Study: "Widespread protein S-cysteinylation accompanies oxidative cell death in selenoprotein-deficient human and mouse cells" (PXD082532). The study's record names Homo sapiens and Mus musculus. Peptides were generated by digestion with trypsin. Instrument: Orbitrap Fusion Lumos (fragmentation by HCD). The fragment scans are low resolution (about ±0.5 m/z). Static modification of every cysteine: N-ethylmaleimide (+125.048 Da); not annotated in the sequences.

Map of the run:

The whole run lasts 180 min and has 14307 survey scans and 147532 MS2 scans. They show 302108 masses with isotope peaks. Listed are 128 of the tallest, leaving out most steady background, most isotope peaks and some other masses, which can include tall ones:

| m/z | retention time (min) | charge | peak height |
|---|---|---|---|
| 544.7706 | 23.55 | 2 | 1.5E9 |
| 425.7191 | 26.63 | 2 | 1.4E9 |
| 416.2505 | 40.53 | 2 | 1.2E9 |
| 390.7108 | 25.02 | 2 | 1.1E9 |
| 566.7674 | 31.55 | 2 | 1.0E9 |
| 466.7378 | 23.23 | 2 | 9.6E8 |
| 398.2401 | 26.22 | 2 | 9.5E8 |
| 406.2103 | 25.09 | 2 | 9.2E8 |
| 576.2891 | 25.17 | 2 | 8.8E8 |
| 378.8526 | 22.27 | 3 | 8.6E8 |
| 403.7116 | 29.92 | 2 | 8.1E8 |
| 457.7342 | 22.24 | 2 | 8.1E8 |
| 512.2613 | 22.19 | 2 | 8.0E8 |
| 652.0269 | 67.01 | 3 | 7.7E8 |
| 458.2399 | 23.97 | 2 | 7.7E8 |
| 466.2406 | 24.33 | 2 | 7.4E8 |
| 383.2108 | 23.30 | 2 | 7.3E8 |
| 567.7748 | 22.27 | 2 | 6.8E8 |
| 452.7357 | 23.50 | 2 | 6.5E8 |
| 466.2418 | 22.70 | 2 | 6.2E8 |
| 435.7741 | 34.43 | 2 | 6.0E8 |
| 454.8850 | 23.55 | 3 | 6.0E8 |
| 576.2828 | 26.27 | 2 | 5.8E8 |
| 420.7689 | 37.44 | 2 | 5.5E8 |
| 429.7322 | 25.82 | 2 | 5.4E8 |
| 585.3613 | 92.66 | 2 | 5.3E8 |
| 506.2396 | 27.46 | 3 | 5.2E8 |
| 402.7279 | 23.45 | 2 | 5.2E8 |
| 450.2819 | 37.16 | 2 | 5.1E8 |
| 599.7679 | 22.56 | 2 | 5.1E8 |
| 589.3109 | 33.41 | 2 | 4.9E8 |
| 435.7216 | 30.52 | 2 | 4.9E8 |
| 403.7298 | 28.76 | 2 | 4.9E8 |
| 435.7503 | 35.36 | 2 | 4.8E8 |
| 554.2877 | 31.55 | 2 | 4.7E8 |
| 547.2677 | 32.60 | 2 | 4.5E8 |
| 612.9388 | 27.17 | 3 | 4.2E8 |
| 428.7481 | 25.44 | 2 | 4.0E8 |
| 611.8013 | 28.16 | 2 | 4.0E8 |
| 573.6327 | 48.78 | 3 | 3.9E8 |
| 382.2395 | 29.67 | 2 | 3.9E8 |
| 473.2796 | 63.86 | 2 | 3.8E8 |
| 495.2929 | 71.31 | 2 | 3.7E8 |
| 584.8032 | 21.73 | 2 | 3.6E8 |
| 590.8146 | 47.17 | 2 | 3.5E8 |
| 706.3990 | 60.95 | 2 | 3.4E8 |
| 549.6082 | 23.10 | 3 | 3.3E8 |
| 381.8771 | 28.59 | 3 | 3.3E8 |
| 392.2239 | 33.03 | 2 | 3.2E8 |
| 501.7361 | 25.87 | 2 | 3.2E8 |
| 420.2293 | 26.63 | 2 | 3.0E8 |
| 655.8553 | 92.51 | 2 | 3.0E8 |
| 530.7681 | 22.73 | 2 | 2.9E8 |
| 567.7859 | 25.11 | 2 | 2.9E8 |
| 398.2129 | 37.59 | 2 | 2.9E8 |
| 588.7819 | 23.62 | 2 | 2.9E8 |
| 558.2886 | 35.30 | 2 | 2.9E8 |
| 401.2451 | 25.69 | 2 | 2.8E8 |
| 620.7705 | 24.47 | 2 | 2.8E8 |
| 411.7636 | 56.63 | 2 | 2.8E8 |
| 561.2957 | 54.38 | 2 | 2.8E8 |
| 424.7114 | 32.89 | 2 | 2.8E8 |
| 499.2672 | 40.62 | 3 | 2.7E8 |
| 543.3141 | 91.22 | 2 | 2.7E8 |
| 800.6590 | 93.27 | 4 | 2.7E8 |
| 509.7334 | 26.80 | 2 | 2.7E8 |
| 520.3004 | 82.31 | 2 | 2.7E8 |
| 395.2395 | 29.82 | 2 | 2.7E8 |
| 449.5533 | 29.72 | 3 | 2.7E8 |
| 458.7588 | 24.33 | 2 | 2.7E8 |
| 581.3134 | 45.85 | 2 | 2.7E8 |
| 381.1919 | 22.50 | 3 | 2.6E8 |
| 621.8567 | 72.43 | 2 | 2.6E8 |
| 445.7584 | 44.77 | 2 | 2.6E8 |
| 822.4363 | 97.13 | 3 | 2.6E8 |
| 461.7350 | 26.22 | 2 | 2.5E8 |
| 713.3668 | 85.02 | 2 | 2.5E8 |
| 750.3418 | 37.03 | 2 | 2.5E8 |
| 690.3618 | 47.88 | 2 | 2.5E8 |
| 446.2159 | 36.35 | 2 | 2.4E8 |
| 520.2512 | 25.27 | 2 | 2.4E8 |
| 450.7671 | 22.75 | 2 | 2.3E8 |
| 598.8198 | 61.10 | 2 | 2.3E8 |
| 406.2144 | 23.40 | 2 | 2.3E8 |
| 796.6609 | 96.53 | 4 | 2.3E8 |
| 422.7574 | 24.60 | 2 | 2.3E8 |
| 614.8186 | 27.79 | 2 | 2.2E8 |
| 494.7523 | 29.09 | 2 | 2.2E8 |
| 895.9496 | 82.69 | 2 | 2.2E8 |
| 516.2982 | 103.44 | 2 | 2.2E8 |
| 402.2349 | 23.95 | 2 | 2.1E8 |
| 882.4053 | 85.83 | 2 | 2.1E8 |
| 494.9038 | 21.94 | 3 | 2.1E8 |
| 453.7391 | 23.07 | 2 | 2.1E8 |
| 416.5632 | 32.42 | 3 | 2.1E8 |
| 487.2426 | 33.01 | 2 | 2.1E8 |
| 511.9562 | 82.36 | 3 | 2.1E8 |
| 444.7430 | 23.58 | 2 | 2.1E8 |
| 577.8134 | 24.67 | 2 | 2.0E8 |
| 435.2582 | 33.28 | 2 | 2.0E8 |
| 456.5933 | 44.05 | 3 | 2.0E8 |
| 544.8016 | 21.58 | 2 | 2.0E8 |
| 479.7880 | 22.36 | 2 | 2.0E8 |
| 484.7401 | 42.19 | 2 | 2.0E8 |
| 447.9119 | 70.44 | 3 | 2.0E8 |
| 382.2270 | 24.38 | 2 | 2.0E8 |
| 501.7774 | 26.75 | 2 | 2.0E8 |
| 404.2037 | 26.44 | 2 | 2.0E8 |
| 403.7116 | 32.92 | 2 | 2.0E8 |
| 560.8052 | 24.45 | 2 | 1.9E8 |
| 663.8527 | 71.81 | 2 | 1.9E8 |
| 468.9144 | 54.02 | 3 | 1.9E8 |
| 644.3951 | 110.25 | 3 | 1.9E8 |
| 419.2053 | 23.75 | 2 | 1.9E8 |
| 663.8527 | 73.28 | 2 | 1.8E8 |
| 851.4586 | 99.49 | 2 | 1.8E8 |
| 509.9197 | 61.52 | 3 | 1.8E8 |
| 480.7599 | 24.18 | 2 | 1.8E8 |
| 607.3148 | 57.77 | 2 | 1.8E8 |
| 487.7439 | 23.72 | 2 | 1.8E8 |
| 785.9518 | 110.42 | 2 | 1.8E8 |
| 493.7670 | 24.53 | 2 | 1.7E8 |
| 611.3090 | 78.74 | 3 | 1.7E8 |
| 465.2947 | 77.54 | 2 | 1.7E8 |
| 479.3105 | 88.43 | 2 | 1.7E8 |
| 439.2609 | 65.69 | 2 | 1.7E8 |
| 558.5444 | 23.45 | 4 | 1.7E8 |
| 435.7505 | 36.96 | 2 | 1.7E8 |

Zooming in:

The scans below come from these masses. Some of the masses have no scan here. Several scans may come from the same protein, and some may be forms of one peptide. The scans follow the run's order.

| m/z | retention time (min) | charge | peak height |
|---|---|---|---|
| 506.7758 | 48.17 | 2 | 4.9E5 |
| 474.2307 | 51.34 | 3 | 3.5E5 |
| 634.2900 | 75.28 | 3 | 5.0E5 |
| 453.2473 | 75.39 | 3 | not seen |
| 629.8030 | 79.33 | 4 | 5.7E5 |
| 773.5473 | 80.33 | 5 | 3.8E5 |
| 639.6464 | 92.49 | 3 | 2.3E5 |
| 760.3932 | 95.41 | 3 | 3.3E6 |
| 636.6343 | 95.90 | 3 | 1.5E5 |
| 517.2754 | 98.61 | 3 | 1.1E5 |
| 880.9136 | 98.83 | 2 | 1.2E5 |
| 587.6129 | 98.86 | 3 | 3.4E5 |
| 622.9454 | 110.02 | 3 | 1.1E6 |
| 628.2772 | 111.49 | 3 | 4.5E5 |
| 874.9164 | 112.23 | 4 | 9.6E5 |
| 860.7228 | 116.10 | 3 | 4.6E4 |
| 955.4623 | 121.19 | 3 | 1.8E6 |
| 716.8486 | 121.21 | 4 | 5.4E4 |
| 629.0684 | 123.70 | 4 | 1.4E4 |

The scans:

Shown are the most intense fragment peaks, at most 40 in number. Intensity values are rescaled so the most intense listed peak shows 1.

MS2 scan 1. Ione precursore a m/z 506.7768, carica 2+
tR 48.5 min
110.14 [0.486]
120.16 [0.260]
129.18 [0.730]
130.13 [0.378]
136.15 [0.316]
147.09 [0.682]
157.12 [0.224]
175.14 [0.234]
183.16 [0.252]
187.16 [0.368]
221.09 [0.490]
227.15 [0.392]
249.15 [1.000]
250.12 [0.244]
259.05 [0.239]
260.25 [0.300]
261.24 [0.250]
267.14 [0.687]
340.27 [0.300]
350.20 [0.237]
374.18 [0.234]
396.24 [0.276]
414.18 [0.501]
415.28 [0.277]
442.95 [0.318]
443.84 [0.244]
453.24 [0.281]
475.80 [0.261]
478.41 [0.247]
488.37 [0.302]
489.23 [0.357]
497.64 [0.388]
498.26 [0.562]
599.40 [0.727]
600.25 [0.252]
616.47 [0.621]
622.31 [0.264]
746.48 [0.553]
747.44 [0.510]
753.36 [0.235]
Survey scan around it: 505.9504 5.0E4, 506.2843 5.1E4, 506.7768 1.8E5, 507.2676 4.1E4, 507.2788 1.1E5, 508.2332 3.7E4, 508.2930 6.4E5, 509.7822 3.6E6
Peak identities: 147.09 y(1)+ +K, 260.25 y(2)+ +L, 599.40 y(5)+ +PEI, 746.48 y(6)+ +F, 267.14 b(2)+ +EH, 414.18 b(3)+ +F, 753.36 b(6)+ +PEI, 129.18 y(1)-H2O+, 249.15 b(2)-H2O+, 396.24 b(3)-H2O+, 622.31 b(5)-H2O+, 497.64 parent-H2O++, 110.14 imm. H, 120.16 imm. F, 600.25 y(5)+ iso1
Top hit: EHFPEILK
Probability correct: 98%

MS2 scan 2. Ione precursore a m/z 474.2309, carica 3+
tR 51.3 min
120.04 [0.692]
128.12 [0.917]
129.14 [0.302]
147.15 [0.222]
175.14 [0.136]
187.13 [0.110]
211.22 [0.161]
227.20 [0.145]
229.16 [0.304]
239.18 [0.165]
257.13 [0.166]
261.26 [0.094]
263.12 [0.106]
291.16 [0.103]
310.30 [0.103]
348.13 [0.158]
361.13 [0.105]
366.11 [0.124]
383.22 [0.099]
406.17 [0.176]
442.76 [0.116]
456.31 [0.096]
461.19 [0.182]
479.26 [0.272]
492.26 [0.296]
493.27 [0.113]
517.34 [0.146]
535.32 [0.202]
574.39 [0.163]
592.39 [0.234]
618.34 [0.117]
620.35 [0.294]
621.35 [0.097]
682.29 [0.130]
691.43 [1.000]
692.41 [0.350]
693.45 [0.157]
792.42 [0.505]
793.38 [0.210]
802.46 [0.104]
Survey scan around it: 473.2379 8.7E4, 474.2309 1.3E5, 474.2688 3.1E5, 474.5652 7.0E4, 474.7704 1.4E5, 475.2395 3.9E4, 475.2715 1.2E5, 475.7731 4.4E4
Peak identities: 147.15 y(1)+ +K, 406.17 y(4)+ +TSA, 535.32 y(5)+ +E, 682.29 y(6)+ +M[Oxidation], 366.11 b(3)+ +[Acetyl]-EHG, 479.26 b(4)+ +L, 592.39 b(5)+ +I, 517.34 y(5)-H2O+, 291.16 b(2)-H2O+, 348.13 b(3)-H2O+, 461.19 b(4)-H2O+, 574.39 b(5)-H2O+, 120.04 imm. F
Top hit: [Acetyl]-EHGLIFM[Oxidation]ETSAK
Probability correct: 80%

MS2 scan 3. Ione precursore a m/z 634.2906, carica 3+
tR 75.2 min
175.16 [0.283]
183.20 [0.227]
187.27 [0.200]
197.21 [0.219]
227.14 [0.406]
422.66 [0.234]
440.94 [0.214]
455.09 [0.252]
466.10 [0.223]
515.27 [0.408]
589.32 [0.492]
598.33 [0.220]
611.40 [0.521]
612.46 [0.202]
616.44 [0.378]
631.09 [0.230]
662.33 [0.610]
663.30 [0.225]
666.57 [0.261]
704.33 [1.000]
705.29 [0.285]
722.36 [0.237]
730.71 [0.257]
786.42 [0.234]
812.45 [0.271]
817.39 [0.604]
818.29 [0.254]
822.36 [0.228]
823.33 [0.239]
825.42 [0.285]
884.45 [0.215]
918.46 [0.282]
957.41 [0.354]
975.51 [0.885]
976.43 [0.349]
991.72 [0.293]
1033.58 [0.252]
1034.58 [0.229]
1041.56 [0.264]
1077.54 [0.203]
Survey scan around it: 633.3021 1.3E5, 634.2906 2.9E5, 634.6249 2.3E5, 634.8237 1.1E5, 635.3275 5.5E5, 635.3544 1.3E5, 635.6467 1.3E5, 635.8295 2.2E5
Peak identities: 175.16 y(1)+ +R, 589.32 y(3)+ +CW, 704.33 y(4)+ +D, 817.39 y(5)+ +L, 918.46 y(6)+ +T, 975.51 y(7)+ +G, 515.27 b(5)+, 662.33 b(6)+ +M[Oxidation], 825.42 b(7)+ +Y, 611.40 y(9)-H2O++, 663.30 b(6)+ iso1, 705.29 y(4)+ iso1, 818.29 y(5)+ iso1, 976.43 y(7)+ iso1
Top hit: KGTDIM[Oxidation]YTGTLDCWR
Probability correct: 99%

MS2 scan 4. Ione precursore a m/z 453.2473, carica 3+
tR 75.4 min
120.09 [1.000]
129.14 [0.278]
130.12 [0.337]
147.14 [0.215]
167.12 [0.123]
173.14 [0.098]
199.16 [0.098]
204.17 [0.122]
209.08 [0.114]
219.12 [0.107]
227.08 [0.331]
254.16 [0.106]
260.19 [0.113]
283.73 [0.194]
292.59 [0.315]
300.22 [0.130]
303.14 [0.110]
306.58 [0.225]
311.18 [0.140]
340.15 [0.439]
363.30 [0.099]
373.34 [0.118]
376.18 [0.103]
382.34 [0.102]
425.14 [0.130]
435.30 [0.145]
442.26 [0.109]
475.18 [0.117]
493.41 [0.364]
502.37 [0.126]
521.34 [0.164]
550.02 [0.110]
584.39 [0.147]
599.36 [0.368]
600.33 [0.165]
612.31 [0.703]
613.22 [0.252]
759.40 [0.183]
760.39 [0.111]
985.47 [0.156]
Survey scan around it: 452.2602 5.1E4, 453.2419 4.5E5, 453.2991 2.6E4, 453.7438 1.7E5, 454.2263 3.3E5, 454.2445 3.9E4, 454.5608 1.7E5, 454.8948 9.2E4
Relative to scan 1, the neutral mass is about 345.18 Da heavier. Recurring here: scan 1's y(1)+, y(2)+ and y(5)+. Moved by the same mass: scan 1's b(2)+ to 612.31 (b(4)+ here), b(3)+ to 759.40 (b(5)+ here).
Peak identities: 147.14 y(1)+ +K, 260.19 y(2)+ +L, 373.34 y(3)+ +I, 502.37 y(4)+ +E, 599.36 y(5)+ +P, 300.22 y(5)++, 442.26 y(7)++ +HF, 475.18 b(3)+ +[Acetyl]-FRE, 612.31 b(4)+ +H, 306.58 b(4)++, 759.40 b(5)+ +F, 254.16 b(5)+++, 985.47 b(7)+ +PE, 493.41 b(7)++, 550.02 b(8)++ +I, 129.14 y(1)-H2O+, 130.12 y(1)-NH3+, 120.09 imm. F, 600.33 y(5)+ iso1, 613.22 b(4)+ iso1, 760.39 b(5)+ iso1
Top hit: [Acetyl]-FREHFPEILK
Probability correct: 85%

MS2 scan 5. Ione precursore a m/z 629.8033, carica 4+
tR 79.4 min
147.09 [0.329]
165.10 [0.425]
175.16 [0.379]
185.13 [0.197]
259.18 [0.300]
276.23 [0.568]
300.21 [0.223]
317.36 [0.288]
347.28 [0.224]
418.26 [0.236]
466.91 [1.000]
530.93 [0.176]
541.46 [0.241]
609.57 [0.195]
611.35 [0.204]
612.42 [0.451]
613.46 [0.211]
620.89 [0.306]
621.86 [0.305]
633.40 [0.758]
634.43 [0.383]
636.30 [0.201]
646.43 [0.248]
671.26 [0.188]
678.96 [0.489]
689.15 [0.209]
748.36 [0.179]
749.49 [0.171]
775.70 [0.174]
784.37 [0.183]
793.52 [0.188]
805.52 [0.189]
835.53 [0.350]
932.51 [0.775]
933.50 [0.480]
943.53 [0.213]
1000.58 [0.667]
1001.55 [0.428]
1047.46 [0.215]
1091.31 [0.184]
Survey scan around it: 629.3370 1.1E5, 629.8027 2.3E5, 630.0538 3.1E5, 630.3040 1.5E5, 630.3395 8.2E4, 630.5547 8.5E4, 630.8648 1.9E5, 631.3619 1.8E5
Peak identities: 147.09 y(1)+ +K, 633.40 y(5)+, 317.36 y(5)++, 748.36 y(6)+ +D, 835.53 y(7)+ +S, 418.26 y(7)++, 932.51 y(8)+ +P, 466.91 y(8)++, 1047.46 y(9)+ +D, 620.89 y(16)+++, 276.23 b(2)+ +FQ, 347.28 b(3)+ +A, 678.96 b(11)++, 259.18 b(2)-NH3+, 634.43 y(5)+ iso1, 933.50 y(8)+ iso1
Top hit: FQAM[Oxidation]YTSHLFNLDPSDPNFKK
Probability correct: 99%

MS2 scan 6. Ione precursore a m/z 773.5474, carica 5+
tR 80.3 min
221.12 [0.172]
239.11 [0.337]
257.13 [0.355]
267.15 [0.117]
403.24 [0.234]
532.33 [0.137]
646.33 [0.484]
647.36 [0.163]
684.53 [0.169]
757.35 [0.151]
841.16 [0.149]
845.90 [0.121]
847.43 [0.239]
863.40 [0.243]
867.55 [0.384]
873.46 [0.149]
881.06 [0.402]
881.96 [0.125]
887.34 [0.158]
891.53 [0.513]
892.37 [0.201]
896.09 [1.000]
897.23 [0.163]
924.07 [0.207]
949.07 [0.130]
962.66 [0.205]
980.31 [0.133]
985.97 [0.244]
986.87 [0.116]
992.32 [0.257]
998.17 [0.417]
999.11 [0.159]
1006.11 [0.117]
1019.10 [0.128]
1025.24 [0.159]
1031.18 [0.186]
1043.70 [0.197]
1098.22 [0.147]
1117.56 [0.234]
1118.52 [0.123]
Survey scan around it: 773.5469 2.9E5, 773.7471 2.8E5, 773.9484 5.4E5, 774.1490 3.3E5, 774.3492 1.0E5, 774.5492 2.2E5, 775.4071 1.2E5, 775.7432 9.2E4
Peak identities: 403.24 y(3)+ +IDR, 532.33 y(4)+ +E, 646.33 y(5)+ +N, 873.46 y(7)+ +VQ, 1117.56 y(9)+ +DE, 684.53 y(11)++ +HI, 1098.22 y(18)++, 847.43 y(21)+++ +SEK, 881.06 y(22)+++ +T, 924.07 y(23)+++ +E, 985.97 y(25)+++ +AD, 980.31 b(9)+, 998.17 b(26)+++, 1031.18 b(27)+++ +V, 757.35 y(6)-NH3+, 1019.10 b(18)-H2O++, 257.13 a(2)+, 841.16 y(14)++ or y(21)-H2O+++, 647.36 y(5)+ iso1, 1118.52 y(9)+ iso1
Top hit: [Acetyl]-ELNSNHDGADETSEKEQQEAIEHIDEVQNEIDR
Probability correct: 35%

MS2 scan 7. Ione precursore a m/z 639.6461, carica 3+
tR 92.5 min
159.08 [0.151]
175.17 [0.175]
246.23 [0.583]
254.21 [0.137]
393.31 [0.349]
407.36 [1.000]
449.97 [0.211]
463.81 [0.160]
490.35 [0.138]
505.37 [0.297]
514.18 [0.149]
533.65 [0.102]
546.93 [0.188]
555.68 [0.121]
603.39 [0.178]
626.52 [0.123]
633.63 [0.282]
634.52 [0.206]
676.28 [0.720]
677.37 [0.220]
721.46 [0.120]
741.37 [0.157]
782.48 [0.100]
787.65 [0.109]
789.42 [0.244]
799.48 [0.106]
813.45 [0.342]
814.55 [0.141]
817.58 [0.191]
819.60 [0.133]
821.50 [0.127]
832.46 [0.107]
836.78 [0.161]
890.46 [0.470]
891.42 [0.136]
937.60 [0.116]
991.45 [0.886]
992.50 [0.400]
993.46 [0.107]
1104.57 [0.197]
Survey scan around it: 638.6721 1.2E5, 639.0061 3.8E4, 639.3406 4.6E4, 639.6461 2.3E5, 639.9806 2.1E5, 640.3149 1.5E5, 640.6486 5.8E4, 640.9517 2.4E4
Peak identities: 175.17 y(1)+ +R, 246.23 y(2)+ +A, 490.35 y(4)+ +ED, 603.39 y(5)+ +L, 789.42 y(6)+ +W, 890.46 y(7)+ +T, 991.45 y(8)+ +T, 1104.57 y(9)+ +L, 676.28 b(5)+, 813.45 b(6)+ +H, 407.36 b(6)++, 463.81 b(7)++ +L, 514.18 b(8)++ +T, 836.78 b(13)++, 505.37 b(8)-H2O++, 633.63 parent-H2O+++, 159.08 imm. W, 677.37 b(5)+ iso1, 814.55 b(6)+ iso1, 891.42 y(7)+ iso1, 992.50 y(8)+ iso1
Top hit: [Acetyl]-RDTFNHLTTWLEDAR
Probability correct: 55%

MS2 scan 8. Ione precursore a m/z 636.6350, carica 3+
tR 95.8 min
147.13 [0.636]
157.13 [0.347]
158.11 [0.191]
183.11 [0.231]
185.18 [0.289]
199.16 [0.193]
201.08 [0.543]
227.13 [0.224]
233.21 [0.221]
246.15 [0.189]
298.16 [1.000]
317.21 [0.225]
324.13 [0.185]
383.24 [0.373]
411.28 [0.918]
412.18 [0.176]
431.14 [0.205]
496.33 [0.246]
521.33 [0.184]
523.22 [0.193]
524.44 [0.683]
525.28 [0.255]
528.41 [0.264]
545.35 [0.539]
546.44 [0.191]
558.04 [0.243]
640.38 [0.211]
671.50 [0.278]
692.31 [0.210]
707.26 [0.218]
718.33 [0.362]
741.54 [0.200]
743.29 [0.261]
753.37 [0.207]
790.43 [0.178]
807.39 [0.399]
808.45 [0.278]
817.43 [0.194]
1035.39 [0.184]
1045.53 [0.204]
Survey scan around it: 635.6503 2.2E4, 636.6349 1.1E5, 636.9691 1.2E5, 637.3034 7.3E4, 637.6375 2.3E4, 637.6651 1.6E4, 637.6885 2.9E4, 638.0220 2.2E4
Peak identities: 147.13 y(1)+ +K, 246.15 y(2)+ +V, 317.21 y(3)+ +A, 431.14 y(4)+ +N, 545.35 y(5)+ +N, 692.31 y(6)+ +M[Oxidation], 807.39 y(7)+ +D, 1035.39 y(8)+ +C, 185.18 b(2)+ +SP, 298.16 b(3)+ +L, 411.28 b(4)+ +I, 524.44 b(5)+ +I, 671.50 b(6)+ +F, 790.43 y(7)-NH3+, 157.13 a(2)+, 383.24 a(4)+, 496.33 a(5)+, 412.18 b(4)+ iso1, 525.28 b(5)+ iso1, 546.44 y(5)+ iso1
Top hit: SPLIIFSDCDM[Oxidation]NNAVK
Probability correct: 99%

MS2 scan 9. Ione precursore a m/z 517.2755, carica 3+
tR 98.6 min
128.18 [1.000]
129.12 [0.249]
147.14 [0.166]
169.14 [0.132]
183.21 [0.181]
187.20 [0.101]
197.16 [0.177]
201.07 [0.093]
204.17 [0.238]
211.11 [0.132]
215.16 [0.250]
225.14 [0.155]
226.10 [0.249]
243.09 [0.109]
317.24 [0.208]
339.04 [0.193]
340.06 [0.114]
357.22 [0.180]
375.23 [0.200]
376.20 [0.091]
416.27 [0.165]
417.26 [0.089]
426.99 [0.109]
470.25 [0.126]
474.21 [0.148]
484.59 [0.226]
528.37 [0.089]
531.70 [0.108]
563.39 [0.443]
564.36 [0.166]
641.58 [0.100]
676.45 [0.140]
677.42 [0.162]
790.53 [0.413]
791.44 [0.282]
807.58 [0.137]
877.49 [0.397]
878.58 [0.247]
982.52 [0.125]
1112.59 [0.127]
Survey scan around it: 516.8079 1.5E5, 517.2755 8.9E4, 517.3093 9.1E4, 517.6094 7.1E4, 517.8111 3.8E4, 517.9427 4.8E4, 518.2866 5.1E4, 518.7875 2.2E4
Peak identities: 147.14 y(1)+ +K, 528.37 y(4)+ +HIM, 641.58 y(5)+ +L, 982.52 y(7)+ +LC, 677.42 y(10)++ +LEE, 484.59 y(11)+++ +P, 197.16 b(2)+ +VP, 169.14 a(2)+
Top hit: VPLEELCLHIMK
Probability correct: 90%

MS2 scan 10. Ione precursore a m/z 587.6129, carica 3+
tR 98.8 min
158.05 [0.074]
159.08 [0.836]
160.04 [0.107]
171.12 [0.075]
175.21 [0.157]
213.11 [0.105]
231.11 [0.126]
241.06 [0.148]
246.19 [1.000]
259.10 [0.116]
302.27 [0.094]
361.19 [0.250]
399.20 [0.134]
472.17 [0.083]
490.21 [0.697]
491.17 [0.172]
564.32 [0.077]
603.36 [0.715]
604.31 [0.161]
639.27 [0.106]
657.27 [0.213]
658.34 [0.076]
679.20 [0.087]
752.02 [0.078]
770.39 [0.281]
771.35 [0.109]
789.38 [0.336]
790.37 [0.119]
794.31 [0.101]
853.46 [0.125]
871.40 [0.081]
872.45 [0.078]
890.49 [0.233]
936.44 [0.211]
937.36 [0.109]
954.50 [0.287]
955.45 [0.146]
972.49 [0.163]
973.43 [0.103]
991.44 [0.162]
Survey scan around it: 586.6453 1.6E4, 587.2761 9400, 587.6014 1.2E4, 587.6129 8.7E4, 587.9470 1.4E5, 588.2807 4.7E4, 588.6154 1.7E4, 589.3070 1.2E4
Peak identities: 175.21 y(1)+ +R, 246.19 y(2)+ +A, 361.19 y(3)+ +D, 490.21 y(4)+ +E, 603.36 y(5)+ +L, 302.27 y(5)++, 789.38 y(6)+ +W, 890.49 y(7)+ +T, 991.44 y(8)+ +T, 752.02 y(12)++, 158.05 b(1)+ +[Acetyl]-D, 259.10 b(2)+ +T, 657.27 b(5)+ +FNH, 770.39 b(6)+ +L, 871.40 b(7)+ +T, 972.49 b(8)+ +T, 472.17 y(4)-H2O+, 241.06 b(2)-H2O+, 639.27 b(5)-H2O+, 954.50 b(8)-H2O+, 231.11 a(2)+, 159.08 imm. W, 491.17 y(4)+ iso1, 604.31 y(5)+ iso1, 658.34 b(5)+ iso1, 790.37 y(6)+ iso1, 955.45 b(8)-H2O+ iso1, 973.43 b(8)+ iso1
Top hit: [Acetyl]-DTFNHLTTWLEDAR
Probability correct: 85%

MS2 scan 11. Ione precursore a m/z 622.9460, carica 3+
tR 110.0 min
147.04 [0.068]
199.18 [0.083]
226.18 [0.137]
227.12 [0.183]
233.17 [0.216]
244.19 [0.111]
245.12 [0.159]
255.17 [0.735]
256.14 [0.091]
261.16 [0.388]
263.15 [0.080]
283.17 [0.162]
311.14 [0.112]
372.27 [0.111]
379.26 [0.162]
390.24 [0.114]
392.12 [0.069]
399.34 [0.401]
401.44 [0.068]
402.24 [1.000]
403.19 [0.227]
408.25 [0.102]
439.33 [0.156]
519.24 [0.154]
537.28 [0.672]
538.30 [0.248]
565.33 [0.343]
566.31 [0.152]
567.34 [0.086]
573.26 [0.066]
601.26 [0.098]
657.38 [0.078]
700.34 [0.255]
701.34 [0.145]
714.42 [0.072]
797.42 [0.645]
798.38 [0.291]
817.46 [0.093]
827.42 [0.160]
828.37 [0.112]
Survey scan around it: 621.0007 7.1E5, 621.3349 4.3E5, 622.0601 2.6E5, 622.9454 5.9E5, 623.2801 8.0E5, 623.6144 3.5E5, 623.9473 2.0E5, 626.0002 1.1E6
Peak identities: 147.04 y(1)+ +K, 261.16 y(2)+ +N, 390.24 y(3)+ +E, 537.28 y(4)+ +F, 700.34 y(5)+ +Y, 797.42 y(6)+ +P, 399.34 y(6)++, 255.17 b(2)+ +[Delta:H(2)C(2)]-ID, 402.24 b(3)+ +F, 565.33 b(4)+ +Y, 827.42 b(6)+ +FD, 244.19 y(2)-NH3+, 372.27 y(3)-H2O+, 519.24 y(4)-H2O+, 227.12 a(2)+, 403.19 b(3)+ iso1, 538.30 y(4)+ iso1, 566.31 b(4)+ iso1, 701.34 y(5)+ iso1, 798.38 y(6)+ iso1
Top hit: [Delta:H(2)C(2)]-IDFYFDENPYFENK
Probability correct: 90%

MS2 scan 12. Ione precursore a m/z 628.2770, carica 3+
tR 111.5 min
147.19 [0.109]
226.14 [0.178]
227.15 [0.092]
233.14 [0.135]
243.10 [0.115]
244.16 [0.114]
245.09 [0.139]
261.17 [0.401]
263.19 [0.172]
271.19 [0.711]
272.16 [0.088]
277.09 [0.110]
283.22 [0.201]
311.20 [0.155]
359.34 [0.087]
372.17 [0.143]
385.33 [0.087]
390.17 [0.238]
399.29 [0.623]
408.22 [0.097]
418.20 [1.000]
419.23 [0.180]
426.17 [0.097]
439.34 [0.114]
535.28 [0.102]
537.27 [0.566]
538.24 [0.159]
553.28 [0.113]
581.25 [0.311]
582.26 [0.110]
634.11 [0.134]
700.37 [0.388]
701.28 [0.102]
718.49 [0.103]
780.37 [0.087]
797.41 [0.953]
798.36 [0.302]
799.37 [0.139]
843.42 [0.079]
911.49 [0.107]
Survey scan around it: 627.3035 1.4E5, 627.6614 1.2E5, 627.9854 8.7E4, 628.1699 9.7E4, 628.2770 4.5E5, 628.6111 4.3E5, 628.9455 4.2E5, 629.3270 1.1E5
Compared with scan 11, the neutral mass is about 15.99 Da heavier. The peaks in common include scan 11's y(1)+, y(2)+, y(3)+, y(4)+, y(5)+, y(6)+ and y(6)++. Shifted by that mass: scan 11's b(2)+ to 271.19, b(3)+ to 418.20, b(4)+ to 581.25, b(6)+ to 843.42.
Peak identities: 147.19 y(1)+ +K, 261.17 y(2)+ +N, 390.17 y(3)+ +E, 537.27 y(4)+ +F, 700.37 y(5)+ +Y, 797.41 y(6)+ +P, 399.29 y(6)++, 911.49 y(7)+ +N, 271.19 b(2)+ +[Acetyl]-ID, 418.20 b(3)+ +F, 581.25 b(4)+ +Y, 843.42 b(6)+ +FD, 372.17 y(3)-H2O+, 780.37 y(6)-NH3+, 243.10 a(2)+, 553.28 a(4)+, 419.23 b(3)+ iso1, 538.24 y(4)+ iso1, 582.26 b(4)+ iso1, 701.28 y(5)+ iso1, 798.36 y(6)+ iso1
Top hit: [Acetyl]-IDFYFDENPYFENK
Probability correct: 90%

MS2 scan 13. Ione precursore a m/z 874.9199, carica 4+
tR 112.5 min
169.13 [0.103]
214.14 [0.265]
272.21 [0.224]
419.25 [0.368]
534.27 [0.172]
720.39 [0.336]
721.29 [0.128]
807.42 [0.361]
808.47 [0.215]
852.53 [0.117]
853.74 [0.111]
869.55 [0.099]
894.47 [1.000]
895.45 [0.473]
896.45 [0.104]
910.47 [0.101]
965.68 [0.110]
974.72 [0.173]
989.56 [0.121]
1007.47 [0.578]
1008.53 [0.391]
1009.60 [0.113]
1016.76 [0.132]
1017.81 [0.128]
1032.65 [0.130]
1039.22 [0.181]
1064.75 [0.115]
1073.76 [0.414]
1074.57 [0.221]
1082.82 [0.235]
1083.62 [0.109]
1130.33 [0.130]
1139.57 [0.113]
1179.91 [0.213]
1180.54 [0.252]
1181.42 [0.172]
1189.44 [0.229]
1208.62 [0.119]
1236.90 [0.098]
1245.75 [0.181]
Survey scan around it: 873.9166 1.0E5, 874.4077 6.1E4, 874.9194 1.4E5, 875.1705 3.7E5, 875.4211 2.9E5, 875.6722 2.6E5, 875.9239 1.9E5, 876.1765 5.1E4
Peak identities: 272.21 y(2)+ +PR, 419.25 y(3)+ +F, 534.27 y(4)+ +D, 720.39 y(5)+ +W, 807.42 y(6)+ +S, 894.47 y(7)+ +S, 1007.47 y(8)+ +L, 214.14 b(2)+ +VN, 1016.76 b(18)++, 1189.44 b(21)++ +EES, 989.56 y(8)-H2O+, 1245.75 b(22)++ or b(11)+, 808.47 y(6)+ iso1, 895.45 y(7)+ iso1, 1008.53 y(8)+ iso1
Top hit: VNPN[Deamidated]GHTYTFIDKVDLTDEESLLSSWDFPR
Probability correct: 70%

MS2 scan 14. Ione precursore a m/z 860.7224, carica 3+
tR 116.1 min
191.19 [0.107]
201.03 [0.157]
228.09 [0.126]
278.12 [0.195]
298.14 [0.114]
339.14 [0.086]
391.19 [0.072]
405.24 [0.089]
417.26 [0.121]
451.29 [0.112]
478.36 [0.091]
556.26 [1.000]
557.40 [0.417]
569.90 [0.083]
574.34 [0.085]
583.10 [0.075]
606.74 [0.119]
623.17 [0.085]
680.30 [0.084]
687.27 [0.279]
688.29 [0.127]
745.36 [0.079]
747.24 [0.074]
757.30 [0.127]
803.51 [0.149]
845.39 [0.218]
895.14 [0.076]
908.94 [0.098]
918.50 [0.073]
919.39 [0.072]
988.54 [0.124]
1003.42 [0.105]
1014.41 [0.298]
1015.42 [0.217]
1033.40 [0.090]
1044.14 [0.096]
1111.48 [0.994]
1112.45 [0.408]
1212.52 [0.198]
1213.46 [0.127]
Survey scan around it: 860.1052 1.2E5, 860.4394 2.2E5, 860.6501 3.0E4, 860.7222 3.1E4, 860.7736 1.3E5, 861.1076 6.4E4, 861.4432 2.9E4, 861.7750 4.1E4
Peak identities: 687.27 y(5)+, 1014.41 y(8)+ +PDD, 1111.48 y(9)+ +P, 556.26 y(9)++, 1212.52 y(10)+ +T, 606.74 y(10)++, 1003.42 y(16)++, 278.12 b(2)+ +YN, 391.19 b(3)+ +L, 478.36 b(4)+ +S, 1033.40 b(18)++, 747.24 y(12)-H2O++, 895.14 y(14)-NH3++, 757.30 b(7)-H2O+, 688.29 y(5)+ iso1, 1015.42 y(8)+ iso1, 1112.45 y(9)+ iso1, 1213.46 y(10)+ iso1
Top hit: YNLSPSIFFCATPPDDGNLCR
Probability correct: 90%

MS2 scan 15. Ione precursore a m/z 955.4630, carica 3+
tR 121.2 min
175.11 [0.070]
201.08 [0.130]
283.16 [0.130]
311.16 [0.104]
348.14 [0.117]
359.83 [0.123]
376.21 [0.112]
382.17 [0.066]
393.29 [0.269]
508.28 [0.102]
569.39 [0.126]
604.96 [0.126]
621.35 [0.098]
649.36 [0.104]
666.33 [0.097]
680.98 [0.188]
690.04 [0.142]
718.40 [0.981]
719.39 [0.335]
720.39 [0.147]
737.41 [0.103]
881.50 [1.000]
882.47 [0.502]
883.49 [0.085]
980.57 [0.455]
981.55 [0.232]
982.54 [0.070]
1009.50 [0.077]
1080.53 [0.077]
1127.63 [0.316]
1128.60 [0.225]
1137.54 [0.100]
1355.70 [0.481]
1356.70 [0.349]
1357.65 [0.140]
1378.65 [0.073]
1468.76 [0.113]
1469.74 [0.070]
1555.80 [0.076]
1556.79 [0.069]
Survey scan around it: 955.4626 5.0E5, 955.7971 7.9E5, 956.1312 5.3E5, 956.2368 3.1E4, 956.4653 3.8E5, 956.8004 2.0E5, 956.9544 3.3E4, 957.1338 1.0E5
Peak identities: 175.11 y(1)+ +R, 393.29 y(3)+ +FA, 508.28 y(4)+ +D, 621.35 y(5)+ +L, 718.40 y(6)+ +P, 359.83 y(6)++, 980.57 y(8)+ +VY, 1127.63 y(9)+ +F, 1355.70 y(10)+ +C, 1468.76 y(11)+ +L, 1555.80 y(12)+ +S, 311.16 b(2)+ +YF, 382.17 b(3)+ +A, 666.33 b(6)+ +GNL, 737.41 b(7)+ +A, 1009.50 b(11)+, 1080.53 b(12)+ +A, 1137.54 b(13)+ +G, 569.39 b(13)++, 604.96 b(14)++ +A, 376.21 y(3)-NH3+, 649.36 b(6)-NH3+, 1378.65 b(16)-H2O+, 690.04 b(16)-H2O++, 283.16 a(2)+, 881.50 y(7)+ or b(9)+, 719.39 y(6)+ iso1, 1128.60 y(9)+ iso1, 1356.70 y(10)+ iso1, 1469.74 y(11)+ iso1, 1556.79 y(12)+ iso1
Top hit: YFAGNLASGGAAGATSLCFVYPLDFAR
Probability correct: 99%

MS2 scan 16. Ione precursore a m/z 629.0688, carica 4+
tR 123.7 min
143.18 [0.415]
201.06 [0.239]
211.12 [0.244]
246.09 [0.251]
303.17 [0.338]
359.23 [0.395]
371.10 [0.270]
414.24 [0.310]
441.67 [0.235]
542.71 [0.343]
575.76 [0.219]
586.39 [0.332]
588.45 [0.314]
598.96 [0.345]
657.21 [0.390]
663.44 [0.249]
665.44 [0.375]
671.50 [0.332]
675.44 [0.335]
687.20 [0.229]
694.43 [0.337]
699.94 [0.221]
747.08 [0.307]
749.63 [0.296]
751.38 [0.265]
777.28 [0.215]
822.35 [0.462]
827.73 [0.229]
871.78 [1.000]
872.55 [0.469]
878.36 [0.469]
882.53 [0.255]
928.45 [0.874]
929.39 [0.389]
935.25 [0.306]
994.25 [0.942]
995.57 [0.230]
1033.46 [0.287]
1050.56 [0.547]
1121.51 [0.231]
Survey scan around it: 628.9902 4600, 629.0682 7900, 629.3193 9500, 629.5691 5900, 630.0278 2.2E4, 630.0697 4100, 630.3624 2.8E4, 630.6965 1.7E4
Peak identities: 694.43 y(6)+, 871.78 y(14)++, 928.45 y(15)++ +N, 994.25 y(16)++ +M, 663.44 y(16)+++, 414.24 b(4)+, 1033.46 y(9)-NH3+, 143.18 a(2)+, 822.35 y(7)+ or y(13)++, 1050.56 y(9)+ or y(17)++
Top hit: GLNELMNVCQHVLDKFEASIK
Probability correct: 90%

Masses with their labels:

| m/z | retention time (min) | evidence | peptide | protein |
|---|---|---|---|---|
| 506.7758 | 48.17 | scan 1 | EHFPEILK | MAGEB2 |
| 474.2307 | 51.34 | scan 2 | [Acetyl]-EHGLIFM[Oxidation]ETSAK (uncertain) | RAB2A (or a close relative), if the peptide is right |
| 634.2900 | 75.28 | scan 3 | KGTDIM[Oxidation]YTGTLDCWR | SLC25A5 |
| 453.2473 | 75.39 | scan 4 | [Acetyl]-FREHFPEILK | MAGEB2 |
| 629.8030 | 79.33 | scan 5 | FQAM[Oxidation]YTSHLFNLDPSDPNFKK | ESF1 |
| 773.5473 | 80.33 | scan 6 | [Acetyl]-ELNSNHDGADETSEKEQQEAIEHIDEVQNEIDR (only a guess) | a variant or close relative of SET, if the peptide is right |
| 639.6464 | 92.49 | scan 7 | [Acetyl]-RDTFNHLTTWLEDAR (uncertain) | RAB2A, if the peptide is right |
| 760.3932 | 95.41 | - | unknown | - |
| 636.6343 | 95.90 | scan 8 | SPLIIFSDCDM[Oxidation]NNAVK | ALDH9A1 |
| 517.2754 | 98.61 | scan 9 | VPLEELCLHIMK | DHX29 |
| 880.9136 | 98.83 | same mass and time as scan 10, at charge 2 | [Acetyl]-DTFNHLTTWLEDAR | RAB2A |
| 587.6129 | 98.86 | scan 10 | [Acetyl]-DTFNHLTTWLEDAR | RAB2A |
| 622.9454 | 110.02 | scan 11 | [Delta:H(2)C(2)]-IDFYFDENPYFENK | SET (or a close relative) |
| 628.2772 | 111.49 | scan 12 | [Acetyl]-IDFYFDENPYFENK | SET (or a close relative) |
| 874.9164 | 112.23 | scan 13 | VNPN[Deamidated]GHTYTFIDKVDLTDEESLLSSWDFPR (uncertain) | MAGEB2, if the peptide is right |
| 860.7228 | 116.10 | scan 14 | YNLSPSIFFCATPPDDGNLCR | SORD |
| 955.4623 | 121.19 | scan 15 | YFAGNLASGGAAGATSLCFVYPLDFAR | SLC25A5 (or a close relative) |
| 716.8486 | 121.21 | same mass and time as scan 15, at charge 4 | YFAGNLASGGAAGATSLCFVYPLDFAR | SLC25A5 (or a close relative) |
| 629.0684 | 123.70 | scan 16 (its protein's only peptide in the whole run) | GLNELMNVCQHVLDKFEASIK | POLR1D (rests on one peptide) |

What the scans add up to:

- Scans 1 and 4: 2 peptides of Melanoma-associated antigen B2 (MAGEB2, O15479, Homo sapiens). These scans cover residues 145-154 of its 319 residues. Scan 13 may belong here too.
- Scans 3 and 15: 2 peptides of ADP/ATP translocase 2 (SLC25A5, P05141, Homo sapiens). These scans cover residues 112-138 and 245-259 of its 298 residues. 1 of the peptides could also come from a close relative.